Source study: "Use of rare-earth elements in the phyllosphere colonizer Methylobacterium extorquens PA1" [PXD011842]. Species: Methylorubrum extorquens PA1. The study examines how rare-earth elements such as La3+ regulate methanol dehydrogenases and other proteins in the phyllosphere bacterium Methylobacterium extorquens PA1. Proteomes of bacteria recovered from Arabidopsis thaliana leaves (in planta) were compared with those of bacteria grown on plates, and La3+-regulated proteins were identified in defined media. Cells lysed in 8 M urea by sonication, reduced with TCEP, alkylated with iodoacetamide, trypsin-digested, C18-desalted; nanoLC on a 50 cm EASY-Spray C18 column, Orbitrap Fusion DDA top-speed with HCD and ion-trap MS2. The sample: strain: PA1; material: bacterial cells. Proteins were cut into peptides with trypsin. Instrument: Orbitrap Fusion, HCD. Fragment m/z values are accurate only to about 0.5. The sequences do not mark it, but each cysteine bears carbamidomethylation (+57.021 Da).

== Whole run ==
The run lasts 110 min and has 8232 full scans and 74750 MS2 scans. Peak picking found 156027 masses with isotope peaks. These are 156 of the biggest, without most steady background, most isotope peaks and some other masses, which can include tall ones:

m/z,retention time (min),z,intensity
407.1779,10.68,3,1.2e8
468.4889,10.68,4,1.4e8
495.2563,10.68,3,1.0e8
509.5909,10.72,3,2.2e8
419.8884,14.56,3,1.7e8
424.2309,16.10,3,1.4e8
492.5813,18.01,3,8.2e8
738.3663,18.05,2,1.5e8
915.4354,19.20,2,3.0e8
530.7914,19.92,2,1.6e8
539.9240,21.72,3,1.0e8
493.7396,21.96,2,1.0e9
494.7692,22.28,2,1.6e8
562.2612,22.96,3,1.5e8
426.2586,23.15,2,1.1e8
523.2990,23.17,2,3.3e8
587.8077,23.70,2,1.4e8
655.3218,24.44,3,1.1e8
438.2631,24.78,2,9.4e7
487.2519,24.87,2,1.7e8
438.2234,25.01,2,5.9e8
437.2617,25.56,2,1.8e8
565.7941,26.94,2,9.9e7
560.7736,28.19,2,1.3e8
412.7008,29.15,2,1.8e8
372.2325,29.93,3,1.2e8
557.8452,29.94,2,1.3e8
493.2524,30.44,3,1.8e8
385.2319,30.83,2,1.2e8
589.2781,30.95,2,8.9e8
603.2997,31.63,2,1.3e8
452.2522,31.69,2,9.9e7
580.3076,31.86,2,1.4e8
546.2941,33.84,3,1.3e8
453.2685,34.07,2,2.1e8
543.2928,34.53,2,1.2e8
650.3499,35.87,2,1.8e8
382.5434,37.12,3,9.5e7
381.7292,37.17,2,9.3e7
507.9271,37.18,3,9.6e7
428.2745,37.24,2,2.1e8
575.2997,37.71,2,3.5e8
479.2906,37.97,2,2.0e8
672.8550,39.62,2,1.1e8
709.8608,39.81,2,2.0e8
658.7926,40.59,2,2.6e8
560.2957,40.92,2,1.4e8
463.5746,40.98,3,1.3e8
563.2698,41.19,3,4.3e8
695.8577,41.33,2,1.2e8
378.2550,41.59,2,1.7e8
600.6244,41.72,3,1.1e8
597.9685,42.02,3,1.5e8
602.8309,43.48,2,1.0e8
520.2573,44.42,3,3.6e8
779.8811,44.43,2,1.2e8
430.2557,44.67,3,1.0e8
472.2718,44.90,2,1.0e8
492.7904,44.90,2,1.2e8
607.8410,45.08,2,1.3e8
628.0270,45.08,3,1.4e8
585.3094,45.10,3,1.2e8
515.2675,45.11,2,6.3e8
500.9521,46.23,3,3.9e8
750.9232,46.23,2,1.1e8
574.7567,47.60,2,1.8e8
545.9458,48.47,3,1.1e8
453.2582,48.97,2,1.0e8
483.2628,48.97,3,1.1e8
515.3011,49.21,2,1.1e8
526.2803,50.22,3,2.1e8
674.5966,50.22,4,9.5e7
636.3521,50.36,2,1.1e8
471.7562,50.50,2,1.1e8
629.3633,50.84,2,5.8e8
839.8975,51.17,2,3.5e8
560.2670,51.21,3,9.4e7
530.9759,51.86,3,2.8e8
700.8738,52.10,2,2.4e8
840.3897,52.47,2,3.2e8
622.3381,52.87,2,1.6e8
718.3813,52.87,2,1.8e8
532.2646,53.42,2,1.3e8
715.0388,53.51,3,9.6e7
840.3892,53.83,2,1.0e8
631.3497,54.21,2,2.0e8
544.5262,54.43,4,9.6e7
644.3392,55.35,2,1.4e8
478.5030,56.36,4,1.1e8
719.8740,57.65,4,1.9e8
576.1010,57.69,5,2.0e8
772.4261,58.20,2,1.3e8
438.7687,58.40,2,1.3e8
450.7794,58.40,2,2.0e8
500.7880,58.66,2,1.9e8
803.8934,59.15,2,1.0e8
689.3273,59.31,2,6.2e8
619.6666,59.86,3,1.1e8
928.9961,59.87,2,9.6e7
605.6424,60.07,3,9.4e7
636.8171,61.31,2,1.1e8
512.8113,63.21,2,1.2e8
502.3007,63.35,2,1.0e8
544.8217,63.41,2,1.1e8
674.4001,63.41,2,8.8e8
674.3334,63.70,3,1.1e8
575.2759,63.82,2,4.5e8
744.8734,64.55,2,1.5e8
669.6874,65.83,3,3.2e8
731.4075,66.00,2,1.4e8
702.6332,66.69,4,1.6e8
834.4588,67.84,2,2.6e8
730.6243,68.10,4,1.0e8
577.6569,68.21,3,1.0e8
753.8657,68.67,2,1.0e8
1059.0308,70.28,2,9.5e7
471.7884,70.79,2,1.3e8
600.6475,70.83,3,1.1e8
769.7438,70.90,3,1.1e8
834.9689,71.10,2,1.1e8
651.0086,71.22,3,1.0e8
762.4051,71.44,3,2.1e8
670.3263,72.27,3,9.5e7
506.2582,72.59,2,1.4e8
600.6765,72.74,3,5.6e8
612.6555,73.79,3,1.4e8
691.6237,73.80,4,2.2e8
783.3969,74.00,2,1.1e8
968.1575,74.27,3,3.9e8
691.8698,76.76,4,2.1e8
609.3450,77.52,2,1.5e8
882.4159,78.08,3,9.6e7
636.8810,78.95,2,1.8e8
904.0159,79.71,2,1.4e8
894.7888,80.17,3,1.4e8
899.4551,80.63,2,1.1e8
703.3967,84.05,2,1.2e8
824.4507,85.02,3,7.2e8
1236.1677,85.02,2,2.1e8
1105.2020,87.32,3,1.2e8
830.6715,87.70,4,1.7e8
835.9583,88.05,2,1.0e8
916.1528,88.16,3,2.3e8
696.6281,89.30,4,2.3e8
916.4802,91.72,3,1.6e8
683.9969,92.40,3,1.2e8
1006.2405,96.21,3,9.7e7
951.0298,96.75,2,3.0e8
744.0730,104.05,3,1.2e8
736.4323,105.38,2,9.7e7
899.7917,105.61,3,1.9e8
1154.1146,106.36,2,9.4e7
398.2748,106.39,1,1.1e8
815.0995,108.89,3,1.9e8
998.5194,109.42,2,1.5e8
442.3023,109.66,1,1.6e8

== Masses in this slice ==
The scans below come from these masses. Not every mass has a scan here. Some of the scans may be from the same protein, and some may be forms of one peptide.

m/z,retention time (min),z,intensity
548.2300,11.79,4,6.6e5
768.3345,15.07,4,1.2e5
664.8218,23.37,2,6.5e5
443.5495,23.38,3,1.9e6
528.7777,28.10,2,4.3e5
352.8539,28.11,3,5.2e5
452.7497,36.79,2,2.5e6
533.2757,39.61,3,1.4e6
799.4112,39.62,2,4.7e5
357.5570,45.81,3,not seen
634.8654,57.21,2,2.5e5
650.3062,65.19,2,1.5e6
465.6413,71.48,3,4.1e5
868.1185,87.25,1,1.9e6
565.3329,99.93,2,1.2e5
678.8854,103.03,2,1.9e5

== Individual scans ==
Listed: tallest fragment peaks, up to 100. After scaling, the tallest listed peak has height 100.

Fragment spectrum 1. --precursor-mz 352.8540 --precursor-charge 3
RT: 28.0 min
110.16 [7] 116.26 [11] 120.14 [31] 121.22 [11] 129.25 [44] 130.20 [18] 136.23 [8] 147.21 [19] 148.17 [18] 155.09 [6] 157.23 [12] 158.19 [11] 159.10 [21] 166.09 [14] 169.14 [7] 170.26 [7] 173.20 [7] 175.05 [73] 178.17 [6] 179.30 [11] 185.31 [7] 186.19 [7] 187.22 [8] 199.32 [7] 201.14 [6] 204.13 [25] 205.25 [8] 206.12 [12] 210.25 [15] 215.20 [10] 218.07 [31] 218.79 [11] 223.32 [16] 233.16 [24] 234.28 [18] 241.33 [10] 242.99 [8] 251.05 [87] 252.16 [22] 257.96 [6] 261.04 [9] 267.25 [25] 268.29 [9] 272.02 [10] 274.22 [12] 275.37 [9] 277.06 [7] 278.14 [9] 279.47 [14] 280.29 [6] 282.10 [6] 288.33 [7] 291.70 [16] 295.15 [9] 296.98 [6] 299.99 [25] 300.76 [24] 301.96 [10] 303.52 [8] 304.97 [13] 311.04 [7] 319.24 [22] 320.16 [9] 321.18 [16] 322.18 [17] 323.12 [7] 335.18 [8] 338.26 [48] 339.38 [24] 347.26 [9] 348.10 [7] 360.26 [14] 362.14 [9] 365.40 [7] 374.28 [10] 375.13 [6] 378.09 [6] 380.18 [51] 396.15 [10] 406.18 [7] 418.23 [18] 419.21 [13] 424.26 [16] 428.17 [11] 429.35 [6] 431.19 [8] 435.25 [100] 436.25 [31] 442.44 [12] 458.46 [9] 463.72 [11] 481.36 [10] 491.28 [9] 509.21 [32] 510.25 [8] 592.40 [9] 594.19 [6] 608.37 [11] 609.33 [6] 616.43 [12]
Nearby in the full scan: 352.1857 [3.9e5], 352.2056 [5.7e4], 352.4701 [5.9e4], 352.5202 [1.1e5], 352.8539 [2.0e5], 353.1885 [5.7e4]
Explained peaks:
175.05 y1
338.26 y2
435.25 y3
218.07 y3++
251.05 b2
380.18 b3
509.21 b4
360.26 b6++
321.18 y2-NH3
418.23 y3-NH3
233.16 b2-H2O
362.14 b3-H2O
436.25 y3 13C
510.25 b4 13C
First choice: LHEELPYR [0.99]

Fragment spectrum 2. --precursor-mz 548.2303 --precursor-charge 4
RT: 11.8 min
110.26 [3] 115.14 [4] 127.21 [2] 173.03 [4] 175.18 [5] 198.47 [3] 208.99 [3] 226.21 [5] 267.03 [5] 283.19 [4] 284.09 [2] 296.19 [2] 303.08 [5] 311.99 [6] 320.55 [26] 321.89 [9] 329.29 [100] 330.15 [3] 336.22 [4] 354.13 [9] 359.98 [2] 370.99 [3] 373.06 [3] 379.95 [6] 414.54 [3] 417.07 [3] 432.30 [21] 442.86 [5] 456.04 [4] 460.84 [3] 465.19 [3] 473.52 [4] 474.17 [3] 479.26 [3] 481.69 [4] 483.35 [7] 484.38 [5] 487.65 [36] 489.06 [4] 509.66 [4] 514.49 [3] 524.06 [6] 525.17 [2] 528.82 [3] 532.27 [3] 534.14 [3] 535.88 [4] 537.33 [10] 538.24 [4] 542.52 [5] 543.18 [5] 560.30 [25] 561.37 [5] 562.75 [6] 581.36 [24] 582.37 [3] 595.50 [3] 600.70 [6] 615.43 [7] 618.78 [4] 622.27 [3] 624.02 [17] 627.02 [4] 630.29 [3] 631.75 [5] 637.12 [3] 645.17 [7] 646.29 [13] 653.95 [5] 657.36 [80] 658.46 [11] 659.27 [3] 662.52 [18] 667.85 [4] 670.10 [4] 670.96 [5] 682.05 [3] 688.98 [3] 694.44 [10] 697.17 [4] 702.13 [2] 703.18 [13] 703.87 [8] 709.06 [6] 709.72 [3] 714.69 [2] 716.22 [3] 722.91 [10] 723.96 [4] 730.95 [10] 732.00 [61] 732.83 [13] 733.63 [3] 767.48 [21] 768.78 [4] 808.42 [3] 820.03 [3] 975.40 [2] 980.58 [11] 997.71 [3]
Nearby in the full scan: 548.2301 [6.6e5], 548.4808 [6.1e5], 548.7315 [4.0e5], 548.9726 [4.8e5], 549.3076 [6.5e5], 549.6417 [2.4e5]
Explained peaks:
175.18 y1
432.30 y3
560.30 y4
657.36 y5
329.29 y5++
354.13 b3
483.35 b4
975.40 b8
581.36 b10++
703.18 b12++
732.00 b13++
694.44 b12-H2O++
722.91 b13-H2O++
767.48 b14++ or y7-H2O
561.37 y4 13C
658.46 y5 13C
First choice: SEHEPEHEADEDGAPQEQR [0.99]

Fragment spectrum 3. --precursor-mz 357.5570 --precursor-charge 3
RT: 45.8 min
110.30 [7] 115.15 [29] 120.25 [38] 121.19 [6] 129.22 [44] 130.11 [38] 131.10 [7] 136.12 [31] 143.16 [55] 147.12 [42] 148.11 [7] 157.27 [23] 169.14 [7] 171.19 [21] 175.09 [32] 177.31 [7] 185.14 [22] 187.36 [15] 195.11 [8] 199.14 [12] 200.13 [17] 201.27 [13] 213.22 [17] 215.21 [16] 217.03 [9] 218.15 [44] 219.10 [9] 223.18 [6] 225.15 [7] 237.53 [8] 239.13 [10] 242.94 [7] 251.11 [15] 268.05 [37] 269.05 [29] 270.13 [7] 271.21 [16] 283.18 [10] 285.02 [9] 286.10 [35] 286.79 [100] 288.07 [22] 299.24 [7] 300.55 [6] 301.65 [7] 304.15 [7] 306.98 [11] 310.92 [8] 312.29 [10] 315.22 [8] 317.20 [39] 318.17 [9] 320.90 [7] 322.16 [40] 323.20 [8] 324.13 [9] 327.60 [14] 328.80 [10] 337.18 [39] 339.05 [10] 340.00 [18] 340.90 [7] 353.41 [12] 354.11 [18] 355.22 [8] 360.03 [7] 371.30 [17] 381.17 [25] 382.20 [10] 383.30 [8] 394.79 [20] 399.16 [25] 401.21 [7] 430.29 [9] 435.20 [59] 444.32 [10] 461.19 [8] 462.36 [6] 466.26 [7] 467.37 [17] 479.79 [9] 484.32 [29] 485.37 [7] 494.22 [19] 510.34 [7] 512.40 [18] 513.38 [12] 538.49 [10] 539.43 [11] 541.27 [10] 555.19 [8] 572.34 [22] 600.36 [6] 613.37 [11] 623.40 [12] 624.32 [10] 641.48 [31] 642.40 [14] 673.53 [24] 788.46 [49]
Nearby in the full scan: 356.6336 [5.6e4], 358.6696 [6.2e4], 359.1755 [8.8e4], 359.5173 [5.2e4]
Explained peaks:
147.12 y1
218.15 y2
317.20 y3
430.29 y4
337.18 y6++
286.10 b2
399.16 b3
512.40 b4
641.48 b5
299.24 y3-H2O
381.17 b3-H2O
200.13 y2-H2O or b3++
642.40 b5 13C
First choice: ERLLELVAK [0.99]

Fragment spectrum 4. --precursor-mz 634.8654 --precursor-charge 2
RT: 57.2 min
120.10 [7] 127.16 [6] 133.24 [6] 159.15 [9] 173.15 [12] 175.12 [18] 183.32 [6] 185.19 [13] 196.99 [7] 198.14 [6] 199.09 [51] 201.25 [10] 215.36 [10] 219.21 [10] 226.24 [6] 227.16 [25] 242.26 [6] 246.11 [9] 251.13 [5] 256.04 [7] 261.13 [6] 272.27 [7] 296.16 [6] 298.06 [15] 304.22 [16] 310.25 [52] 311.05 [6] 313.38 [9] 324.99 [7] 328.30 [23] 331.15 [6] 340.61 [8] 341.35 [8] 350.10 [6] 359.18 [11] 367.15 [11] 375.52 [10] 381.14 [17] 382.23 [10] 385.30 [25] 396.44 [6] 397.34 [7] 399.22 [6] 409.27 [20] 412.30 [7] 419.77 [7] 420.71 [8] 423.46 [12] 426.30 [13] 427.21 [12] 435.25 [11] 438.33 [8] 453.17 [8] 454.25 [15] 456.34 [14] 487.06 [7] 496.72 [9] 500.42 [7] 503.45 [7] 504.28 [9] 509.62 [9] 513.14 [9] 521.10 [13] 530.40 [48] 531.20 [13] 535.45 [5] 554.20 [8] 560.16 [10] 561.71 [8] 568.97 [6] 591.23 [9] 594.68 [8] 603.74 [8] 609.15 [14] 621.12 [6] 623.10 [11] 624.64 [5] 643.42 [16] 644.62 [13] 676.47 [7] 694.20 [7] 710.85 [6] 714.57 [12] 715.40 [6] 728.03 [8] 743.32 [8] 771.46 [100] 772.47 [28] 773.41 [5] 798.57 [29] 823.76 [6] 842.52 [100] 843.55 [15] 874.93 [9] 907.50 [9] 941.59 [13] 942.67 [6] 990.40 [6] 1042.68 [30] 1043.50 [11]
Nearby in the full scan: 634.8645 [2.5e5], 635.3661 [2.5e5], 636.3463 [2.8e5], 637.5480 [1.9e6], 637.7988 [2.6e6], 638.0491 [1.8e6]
Explained peaks:
175.12 y1
304.22 y2
530.40 y4
643.42 y5
714.57 y6
771.46 y7
842.52 y8
941.59 y9
1042.68 y10
227.16 b2
328.30 b3
310.25 b3-H2O
409.27 b4-H2O
199.09 a2
531.20 y4 13C
715.40 y6 13C
772.47 y7 13C
843.55 y8 13C
942.67 y9 13C
1043.50 y10 13C
First choice: ILTVAGALPEER [0.99]

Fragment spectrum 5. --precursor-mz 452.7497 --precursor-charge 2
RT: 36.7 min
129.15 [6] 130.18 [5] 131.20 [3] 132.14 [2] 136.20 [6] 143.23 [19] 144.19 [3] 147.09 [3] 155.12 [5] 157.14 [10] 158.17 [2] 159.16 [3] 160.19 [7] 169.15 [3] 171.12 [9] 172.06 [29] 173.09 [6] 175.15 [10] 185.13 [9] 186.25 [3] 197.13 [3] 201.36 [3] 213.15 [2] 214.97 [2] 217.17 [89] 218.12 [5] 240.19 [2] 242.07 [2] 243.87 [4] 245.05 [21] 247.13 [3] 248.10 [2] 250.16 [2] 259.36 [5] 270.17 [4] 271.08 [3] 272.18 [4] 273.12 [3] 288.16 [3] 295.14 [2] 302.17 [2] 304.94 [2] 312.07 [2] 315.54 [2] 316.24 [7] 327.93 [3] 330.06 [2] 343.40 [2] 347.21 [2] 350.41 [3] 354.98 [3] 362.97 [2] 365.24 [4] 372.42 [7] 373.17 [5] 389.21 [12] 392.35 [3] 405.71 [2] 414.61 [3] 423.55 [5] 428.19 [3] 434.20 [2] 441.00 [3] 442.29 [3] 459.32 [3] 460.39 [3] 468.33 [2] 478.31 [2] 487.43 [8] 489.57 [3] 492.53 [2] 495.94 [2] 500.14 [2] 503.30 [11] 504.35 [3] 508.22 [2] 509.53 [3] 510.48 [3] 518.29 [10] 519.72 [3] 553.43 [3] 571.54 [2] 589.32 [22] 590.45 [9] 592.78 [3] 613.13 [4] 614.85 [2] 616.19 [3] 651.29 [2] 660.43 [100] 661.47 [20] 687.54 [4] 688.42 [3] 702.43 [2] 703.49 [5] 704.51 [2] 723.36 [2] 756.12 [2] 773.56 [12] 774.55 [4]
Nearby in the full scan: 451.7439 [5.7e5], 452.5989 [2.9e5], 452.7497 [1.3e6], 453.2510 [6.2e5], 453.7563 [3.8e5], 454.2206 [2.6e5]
Explained peaks:
175.15 y1
389.21 y3
518.29 y4
589.32 y5
660.43 y6
773.56 y7
245.05 b2
316.24 b3
157.14 y1-H2O
217.17 a2
288.16 a3
590.45 y5 13C
661.47 y6 13C
774.55 y7 13C
First choice: MLAAEITR [0.98]

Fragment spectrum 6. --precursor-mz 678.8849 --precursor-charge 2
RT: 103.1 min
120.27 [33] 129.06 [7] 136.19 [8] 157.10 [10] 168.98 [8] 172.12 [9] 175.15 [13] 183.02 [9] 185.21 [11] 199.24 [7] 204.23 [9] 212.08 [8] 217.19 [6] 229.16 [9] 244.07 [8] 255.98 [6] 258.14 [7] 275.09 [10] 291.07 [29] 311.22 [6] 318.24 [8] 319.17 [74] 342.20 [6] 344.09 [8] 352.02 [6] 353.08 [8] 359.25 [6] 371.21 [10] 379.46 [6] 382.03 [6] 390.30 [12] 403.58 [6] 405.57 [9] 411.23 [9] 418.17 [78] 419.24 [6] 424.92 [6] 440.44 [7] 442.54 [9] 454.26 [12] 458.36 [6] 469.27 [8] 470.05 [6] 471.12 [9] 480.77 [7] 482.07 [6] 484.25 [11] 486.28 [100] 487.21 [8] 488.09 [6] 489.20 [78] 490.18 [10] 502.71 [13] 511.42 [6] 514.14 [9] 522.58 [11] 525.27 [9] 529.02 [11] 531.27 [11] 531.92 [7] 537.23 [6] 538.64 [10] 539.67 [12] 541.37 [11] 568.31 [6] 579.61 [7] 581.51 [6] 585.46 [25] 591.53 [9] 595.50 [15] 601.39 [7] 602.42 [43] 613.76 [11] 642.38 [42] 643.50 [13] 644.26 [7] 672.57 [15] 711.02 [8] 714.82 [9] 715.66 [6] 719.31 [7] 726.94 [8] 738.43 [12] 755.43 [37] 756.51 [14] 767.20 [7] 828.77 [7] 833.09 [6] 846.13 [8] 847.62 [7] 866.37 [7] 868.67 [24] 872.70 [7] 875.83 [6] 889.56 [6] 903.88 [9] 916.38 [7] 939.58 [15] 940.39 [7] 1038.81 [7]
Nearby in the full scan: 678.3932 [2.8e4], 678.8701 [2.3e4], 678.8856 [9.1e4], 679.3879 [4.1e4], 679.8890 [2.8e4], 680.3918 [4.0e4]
Explained peaks:
204.23 y2
275.09 y3
486.28 y5
585.46 y6
642.38 y7
755.43 y8
868.67 y9
939.58 y10
172.12 b2
319.17 b3
418.17 b4
489.20 b5
602.42 b6
258.14 y3-NH3
371.21 y4-H2O
469.27 y5-NH3
568.31 y6-NH3
738.43 y8-NH3
291.07 a3
390.30 a4
120.27 imm F
419.24 b4 13C
487.21 y5 13C
490.18 b5 13C
643.50 y7 13C
756.51 y8 13C
940.39 y10 13C
First choice: (carb)-AGFVALIGVPNAGK [0.90]

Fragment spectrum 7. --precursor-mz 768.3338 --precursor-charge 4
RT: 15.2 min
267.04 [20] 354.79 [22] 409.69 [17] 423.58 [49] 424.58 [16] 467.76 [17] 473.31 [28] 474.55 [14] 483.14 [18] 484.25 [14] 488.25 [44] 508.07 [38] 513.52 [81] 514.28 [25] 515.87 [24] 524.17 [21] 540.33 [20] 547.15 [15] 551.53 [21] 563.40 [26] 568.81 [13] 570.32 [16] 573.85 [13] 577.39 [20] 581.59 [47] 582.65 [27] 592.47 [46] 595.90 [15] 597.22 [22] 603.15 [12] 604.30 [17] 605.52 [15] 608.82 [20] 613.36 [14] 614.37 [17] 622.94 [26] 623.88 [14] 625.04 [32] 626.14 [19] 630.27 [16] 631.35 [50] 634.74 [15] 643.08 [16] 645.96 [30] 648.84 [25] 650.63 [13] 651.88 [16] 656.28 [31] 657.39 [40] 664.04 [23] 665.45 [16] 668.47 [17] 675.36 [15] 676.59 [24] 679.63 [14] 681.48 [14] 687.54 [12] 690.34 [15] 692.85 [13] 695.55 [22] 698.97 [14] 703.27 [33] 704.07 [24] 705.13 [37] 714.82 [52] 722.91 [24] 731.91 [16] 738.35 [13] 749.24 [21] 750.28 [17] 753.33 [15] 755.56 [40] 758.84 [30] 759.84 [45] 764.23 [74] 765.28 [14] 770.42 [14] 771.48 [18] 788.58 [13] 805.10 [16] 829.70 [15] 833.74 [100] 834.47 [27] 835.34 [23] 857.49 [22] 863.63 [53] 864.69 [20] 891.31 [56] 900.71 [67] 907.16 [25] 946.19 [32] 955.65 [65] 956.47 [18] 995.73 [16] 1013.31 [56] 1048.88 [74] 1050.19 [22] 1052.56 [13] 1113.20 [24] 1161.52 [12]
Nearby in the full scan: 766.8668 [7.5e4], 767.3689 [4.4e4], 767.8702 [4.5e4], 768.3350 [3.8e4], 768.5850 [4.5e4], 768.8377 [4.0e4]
Compared with scan 2, the neutral mass is about 880.41 Da heavier. Shared peaks include that scan's b4, b12++ and b13++.
Explained peaks:
656.28 y6
771.48 y7
592.47 y10++
513.52 y13+++
805.10 y14++
833.74 y15++
955.65 y17++
1013.31 y18++
1048.88 y19++
1113.20 y20++
863.63 y23+++
483.14 b4
423.58 b7++
1161.52 b10
645.96 b11++
703.27 b12++
731.91 b13++
488.25 b8++ or b13+++
891.31 y16++ or b24+++
764.23 precursor-H2O++++
First choice: SEHEPEHEADEDGAPQEQRQDAQGQPR [0.99]

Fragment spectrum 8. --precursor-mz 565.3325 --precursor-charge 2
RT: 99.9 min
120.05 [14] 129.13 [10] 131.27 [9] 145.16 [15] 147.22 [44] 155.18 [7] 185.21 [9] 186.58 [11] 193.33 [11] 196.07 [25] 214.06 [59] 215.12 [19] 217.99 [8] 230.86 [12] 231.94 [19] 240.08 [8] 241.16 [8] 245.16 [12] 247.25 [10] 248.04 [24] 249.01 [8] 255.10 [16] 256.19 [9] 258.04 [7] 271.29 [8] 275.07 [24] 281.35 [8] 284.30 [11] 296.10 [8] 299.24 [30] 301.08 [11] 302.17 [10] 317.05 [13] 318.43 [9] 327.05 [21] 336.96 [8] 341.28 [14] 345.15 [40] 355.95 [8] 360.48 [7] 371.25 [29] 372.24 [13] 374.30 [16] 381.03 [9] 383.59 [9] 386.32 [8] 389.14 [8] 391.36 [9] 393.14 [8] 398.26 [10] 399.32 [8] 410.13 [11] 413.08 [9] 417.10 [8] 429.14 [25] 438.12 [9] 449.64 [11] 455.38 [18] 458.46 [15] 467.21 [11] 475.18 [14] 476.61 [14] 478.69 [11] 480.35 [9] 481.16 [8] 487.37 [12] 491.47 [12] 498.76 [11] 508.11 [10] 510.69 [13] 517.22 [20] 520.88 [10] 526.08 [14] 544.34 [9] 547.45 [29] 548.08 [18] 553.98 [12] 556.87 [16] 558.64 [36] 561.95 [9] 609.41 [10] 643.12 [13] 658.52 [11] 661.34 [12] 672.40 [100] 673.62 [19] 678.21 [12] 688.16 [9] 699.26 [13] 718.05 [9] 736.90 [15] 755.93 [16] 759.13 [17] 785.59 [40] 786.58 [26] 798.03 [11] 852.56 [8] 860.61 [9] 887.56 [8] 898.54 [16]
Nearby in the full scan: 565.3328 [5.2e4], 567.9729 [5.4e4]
Explained peaks:
147.22 y1
217.99 y2
275.07 y3
374.30 y4
487.37 y5
558.64 y6
672.40 y7
785.59 y8
393.14 y8++
898.54 y9
231.94 b2
345.15 b3
258.04 y3-NH3
214.06 b2-H2O
317.05 a3
786.58 y8 13C
First choice: (carb)-STLLNALVGAK [0.90]

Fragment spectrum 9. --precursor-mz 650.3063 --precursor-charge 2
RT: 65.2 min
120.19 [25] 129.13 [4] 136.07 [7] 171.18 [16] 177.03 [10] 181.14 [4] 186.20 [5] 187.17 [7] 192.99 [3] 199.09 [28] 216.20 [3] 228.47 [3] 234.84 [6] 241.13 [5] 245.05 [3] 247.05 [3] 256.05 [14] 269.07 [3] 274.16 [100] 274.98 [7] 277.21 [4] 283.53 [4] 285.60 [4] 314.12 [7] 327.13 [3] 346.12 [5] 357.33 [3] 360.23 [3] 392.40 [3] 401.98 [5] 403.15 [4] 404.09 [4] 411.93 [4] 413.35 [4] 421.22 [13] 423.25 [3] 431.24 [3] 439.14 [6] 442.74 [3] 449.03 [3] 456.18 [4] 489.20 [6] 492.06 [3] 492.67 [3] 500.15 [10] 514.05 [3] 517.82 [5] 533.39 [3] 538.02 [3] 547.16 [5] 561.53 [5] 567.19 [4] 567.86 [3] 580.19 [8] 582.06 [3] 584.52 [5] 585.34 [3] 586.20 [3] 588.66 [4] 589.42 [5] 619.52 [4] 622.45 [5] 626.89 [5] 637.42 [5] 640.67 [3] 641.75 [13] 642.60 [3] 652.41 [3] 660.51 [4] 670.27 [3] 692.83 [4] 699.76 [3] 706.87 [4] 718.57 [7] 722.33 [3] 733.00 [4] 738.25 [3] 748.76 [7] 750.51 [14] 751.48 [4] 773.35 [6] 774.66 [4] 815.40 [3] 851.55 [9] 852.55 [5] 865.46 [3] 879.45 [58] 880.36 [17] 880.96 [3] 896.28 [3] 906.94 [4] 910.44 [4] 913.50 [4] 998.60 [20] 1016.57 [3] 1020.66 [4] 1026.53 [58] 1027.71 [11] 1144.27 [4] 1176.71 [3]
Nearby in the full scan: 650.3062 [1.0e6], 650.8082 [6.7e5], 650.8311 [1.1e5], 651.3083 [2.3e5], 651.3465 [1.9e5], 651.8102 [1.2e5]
Explained peaks:
177.03 y2
274.16 y3
851.55 y8
580.19 b4
637.42 b5
750.51 b6
879.45 b7
1026.53 b8
256.05 y3-H2O
431.24 b3-H2O
998.60 a8
421.22 y4 or a3
120.19 imm F
751.48 b6 13C
852.55 y8 13C
880.36 b7 13C
1027.71 b8 13C
First choice: YREMGLEFPTG [0.99]

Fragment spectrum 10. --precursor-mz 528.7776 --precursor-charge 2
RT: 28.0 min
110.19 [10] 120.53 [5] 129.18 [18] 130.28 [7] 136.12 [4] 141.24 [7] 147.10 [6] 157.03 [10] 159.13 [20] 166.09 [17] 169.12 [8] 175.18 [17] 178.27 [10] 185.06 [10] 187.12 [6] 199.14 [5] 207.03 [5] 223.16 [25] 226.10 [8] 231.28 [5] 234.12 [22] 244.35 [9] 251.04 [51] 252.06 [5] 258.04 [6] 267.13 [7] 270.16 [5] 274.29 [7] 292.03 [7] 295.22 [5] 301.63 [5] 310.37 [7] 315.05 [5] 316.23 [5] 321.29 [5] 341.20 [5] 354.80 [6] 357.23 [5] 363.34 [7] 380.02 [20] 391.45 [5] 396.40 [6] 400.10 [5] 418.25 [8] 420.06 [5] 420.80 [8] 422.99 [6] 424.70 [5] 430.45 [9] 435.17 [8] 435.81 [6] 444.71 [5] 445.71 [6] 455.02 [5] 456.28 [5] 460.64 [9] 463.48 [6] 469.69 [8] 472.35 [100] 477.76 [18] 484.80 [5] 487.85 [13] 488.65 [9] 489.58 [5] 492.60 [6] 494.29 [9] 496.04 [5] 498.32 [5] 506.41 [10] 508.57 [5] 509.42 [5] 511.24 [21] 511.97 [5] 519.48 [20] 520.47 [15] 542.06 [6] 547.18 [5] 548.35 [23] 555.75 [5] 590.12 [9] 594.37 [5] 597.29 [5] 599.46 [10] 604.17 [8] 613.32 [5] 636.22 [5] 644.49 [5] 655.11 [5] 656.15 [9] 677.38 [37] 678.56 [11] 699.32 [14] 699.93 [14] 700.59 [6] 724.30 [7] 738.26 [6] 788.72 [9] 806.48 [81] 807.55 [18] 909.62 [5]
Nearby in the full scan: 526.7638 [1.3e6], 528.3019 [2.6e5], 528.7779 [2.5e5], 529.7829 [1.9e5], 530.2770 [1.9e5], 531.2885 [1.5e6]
Same neutral mass as scan 1, in a different charge state and at about the same time. Shared peaks include that scan's b2, y1 and y3.
Explained peaks:
175.18 y1
435.17 y3
548.35 y4
677.38 y5
806.48 y6
472.35 y7++
251.04 b2
157.03 y1-H2O
418.25 y3-NH3
223.16 a2
594.37 a5
110.19 imm H
136.12 imm Y
678.56 y5 13C
807.55 y6 13C
First choice: LHEELPYR [0.99]

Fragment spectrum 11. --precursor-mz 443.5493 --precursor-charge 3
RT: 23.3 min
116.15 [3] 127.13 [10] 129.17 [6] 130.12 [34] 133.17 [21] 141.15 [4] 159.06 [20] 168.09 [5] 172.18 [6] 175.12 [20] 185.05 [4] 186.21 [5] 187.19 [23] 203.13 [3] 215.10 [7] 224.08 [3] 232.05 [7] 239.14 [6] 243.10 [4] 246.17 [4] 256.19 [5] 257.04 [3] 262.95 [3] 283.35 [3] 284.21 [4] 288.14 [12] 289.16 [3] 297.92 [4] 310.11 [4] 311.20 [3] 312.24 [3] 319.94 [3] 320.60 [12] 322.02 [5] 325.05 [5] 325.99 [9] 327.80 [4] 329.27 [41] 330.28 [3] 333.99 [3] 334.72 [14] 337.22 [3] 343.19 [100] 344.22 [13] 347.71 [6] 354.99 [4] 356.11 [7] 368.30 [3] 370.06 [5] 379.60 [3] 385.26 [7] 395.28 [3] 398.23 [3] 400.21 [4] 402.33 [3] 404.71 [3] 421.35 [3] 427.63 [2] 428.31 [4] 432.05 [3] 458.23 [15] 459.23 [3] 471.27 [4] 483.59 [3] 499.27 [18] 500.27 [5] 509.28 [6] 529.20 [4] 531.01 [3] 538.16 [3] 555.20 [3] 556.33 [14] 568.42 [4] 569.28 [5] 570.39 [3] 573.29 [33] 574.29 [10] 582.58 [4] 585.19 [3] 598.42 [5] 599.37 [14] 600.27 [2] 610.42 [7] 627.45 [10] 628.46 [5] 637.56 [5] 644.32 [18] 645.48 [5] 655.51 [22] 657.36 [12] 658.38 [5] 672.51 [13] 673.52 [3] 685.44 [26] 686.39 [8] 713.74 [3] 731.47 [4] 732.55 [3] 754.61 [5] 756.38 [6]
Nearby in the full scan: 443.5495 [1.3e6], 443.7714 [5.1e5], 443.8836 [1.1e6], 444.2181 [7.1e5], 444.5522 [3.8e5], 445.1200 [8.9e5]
Explained peaks:
175.12 y1
246.17 y2
343.19 y3
458.23 y4
573.29 y5
644.32 y6
256.19 b2
385.26 b3
499.27 b4
685.44 b5
756.38 b6
159.06 imm W
459.23 y4 13C
500.27 b4 13C
574.29 y5 13C
645.48 y6 13C
686.39 b5 13C
First choice: VRENWADDPAR [0.99]

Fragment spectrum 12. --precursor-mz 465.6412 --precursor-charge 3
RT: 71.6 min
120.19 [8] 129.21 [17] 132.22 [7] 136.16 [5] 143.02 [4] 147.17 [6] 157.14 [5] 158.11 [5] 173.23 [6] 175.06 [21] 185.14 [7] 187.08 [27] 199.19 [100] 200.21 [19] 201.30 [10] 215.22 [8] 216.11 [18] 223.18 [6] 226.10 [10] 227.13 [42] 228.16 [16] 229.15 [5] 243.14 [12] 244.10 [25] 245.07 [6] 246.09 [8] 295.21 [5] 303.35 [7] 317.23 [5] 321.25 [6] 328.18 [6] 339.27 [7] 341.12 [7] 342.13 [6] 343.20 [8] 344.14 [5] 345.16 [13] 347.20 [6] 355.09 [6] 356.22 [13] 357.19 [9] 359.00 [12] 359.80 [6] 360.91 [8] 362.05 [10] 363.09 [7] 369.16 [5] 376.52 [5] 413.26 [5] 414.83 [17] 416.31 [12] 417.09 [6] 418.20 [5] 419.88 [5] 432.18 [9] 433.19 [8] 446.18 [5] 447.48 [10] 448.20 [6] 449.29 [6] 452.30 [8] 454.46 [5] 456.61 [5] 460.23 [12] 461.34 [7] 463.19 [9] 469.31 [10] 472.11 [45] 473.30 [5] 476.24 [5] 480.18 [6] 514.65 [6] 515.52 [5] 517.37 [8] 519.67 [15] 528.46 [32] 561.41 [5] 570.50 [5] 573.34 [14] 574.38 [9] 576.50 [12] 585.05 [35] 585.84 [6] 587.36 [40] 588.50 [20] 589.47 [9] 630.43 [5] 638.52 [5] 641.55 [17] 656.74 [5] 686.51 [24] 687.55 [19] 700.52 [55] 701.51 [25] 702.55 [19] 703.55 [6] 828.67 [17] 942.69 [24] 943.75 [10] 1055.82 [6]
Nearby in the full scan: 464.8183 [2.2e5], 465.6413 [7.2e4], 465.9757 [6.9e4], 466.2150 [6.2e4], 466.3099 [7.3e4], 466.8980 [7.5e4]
Explained peaks:
175.06 y1
246.09 y2
359.00 y3
587.36 y5
700.52 y6
828.67 y7
414.83 y7++
942.69 y8
1055.82 y9
528.46 y9++
585.05 y10++
641.55 y11++
227.13 b2
157.14 y1-H2O
158.11 y1-NH3
199.19 a2
472.11 y8++ or y4
588.50 y5 13C
701.51 y6 13C
943.75 y8 13C
First choice: ILILNKIDLIAR [0.99]

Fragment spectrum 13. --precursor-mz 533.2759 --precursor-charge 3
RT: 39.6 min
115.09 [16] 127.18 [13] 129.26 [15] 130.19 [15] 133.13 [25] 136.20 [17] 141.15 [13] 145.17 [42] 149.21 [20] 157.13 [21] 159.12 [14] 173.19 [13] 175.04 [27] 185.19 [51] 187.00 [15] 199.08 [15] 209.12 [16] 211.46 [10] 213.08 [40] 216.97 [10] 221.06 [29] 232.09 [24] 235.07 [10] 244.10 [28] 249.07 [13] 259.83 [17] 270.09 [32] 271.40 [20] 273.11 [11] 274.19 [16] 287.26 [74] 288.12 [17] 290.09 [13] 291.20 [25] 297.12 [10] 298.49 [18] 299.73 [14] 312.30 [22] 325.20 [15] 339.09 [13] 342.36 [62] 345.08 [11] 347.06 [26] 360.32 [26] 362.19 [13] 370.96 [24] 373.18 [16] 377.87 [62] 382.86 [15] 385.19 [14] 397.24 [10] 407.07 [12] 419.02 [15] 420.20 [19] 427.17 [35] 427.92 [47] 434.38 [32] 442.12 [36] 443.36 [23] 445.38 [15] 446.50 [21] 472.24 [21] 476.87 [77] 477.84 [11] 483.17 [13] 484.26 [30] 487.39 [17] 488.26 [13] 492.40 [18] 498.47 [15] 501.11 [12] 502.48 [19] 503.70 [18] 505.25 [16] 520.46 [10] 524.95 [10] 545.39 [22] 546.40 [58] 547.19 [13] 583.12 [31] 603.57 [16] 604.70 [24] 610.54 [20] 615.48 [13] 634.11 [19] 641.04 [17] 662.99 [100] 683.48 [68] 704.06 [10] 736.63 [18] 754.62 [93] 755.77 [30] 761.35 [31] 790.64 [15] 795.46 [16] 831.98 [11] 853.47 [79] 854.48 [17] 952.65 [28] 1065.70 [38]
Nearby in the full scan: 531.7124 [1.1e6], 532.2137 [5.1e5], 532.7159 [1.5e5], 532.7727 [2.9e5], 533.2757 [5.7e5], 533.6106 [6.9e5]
Explained peaks:
546.40 y5
683.48 y6
342.36 y6++
754.62 y7
377.87 y7++
853.47 y8
427.17 y8++
952.65 y9
476.87 y9++
1065.70 y10
583.12 y11++
662.99 y12++
145.17 b2
274.19 b3
434.38 b4
127.18 b2-H2O
755.77 y7 13C
854.48 y8 13C
First choice: SGECVLVVAHGNSLR [0.99]

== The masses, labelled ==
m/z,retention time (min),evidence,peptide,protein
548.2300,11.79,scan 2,SEHEPEHEADEDGAPQEQR,era
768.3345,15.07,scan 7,SEHEPEHEADEDGAPQEQRQDAQGQPR,era
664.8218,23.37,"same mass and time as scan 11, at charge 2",VRENWADDPAR,era
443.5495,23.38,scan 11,VRENWADDPAR,era
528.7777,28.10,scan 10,LHEELPYR,era
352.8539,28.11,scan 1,LHEELPYR,era
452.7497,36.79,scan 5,MLAAEITR,era
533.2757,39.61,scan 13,SGECVLVVAHGNSLR,gpmA
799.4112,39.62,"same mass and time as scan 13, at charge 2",SGECVLVVAHGNSLR,gpmA
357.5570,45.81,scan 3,ERLLELVAK,era
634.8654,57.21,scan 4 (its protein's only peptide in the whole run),ILTVAGALPEER,ureG1 (rests on one peptide)
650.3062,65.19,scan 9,YREMGLEFPTG,era
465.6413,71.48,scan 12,ILILNKIDLIAR,era
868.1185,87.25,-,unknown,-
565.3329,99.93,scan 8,(carb)-STLLNALVGAK,era
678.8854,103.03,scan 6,(carb)-AGFVALIGVPNAGK,era

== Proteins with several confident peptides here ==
- Scans 1, 2, 3, 5, 6, 7, 8, 9, 10, 11 and 12: 10 peptides of GTPase Era (era, A0A1S1P726, Methylorubrum extorquens). These scans cover residues 2-28, 33-57, 145-165, 216-223, 230-237 and 305-326 of its 326 residues.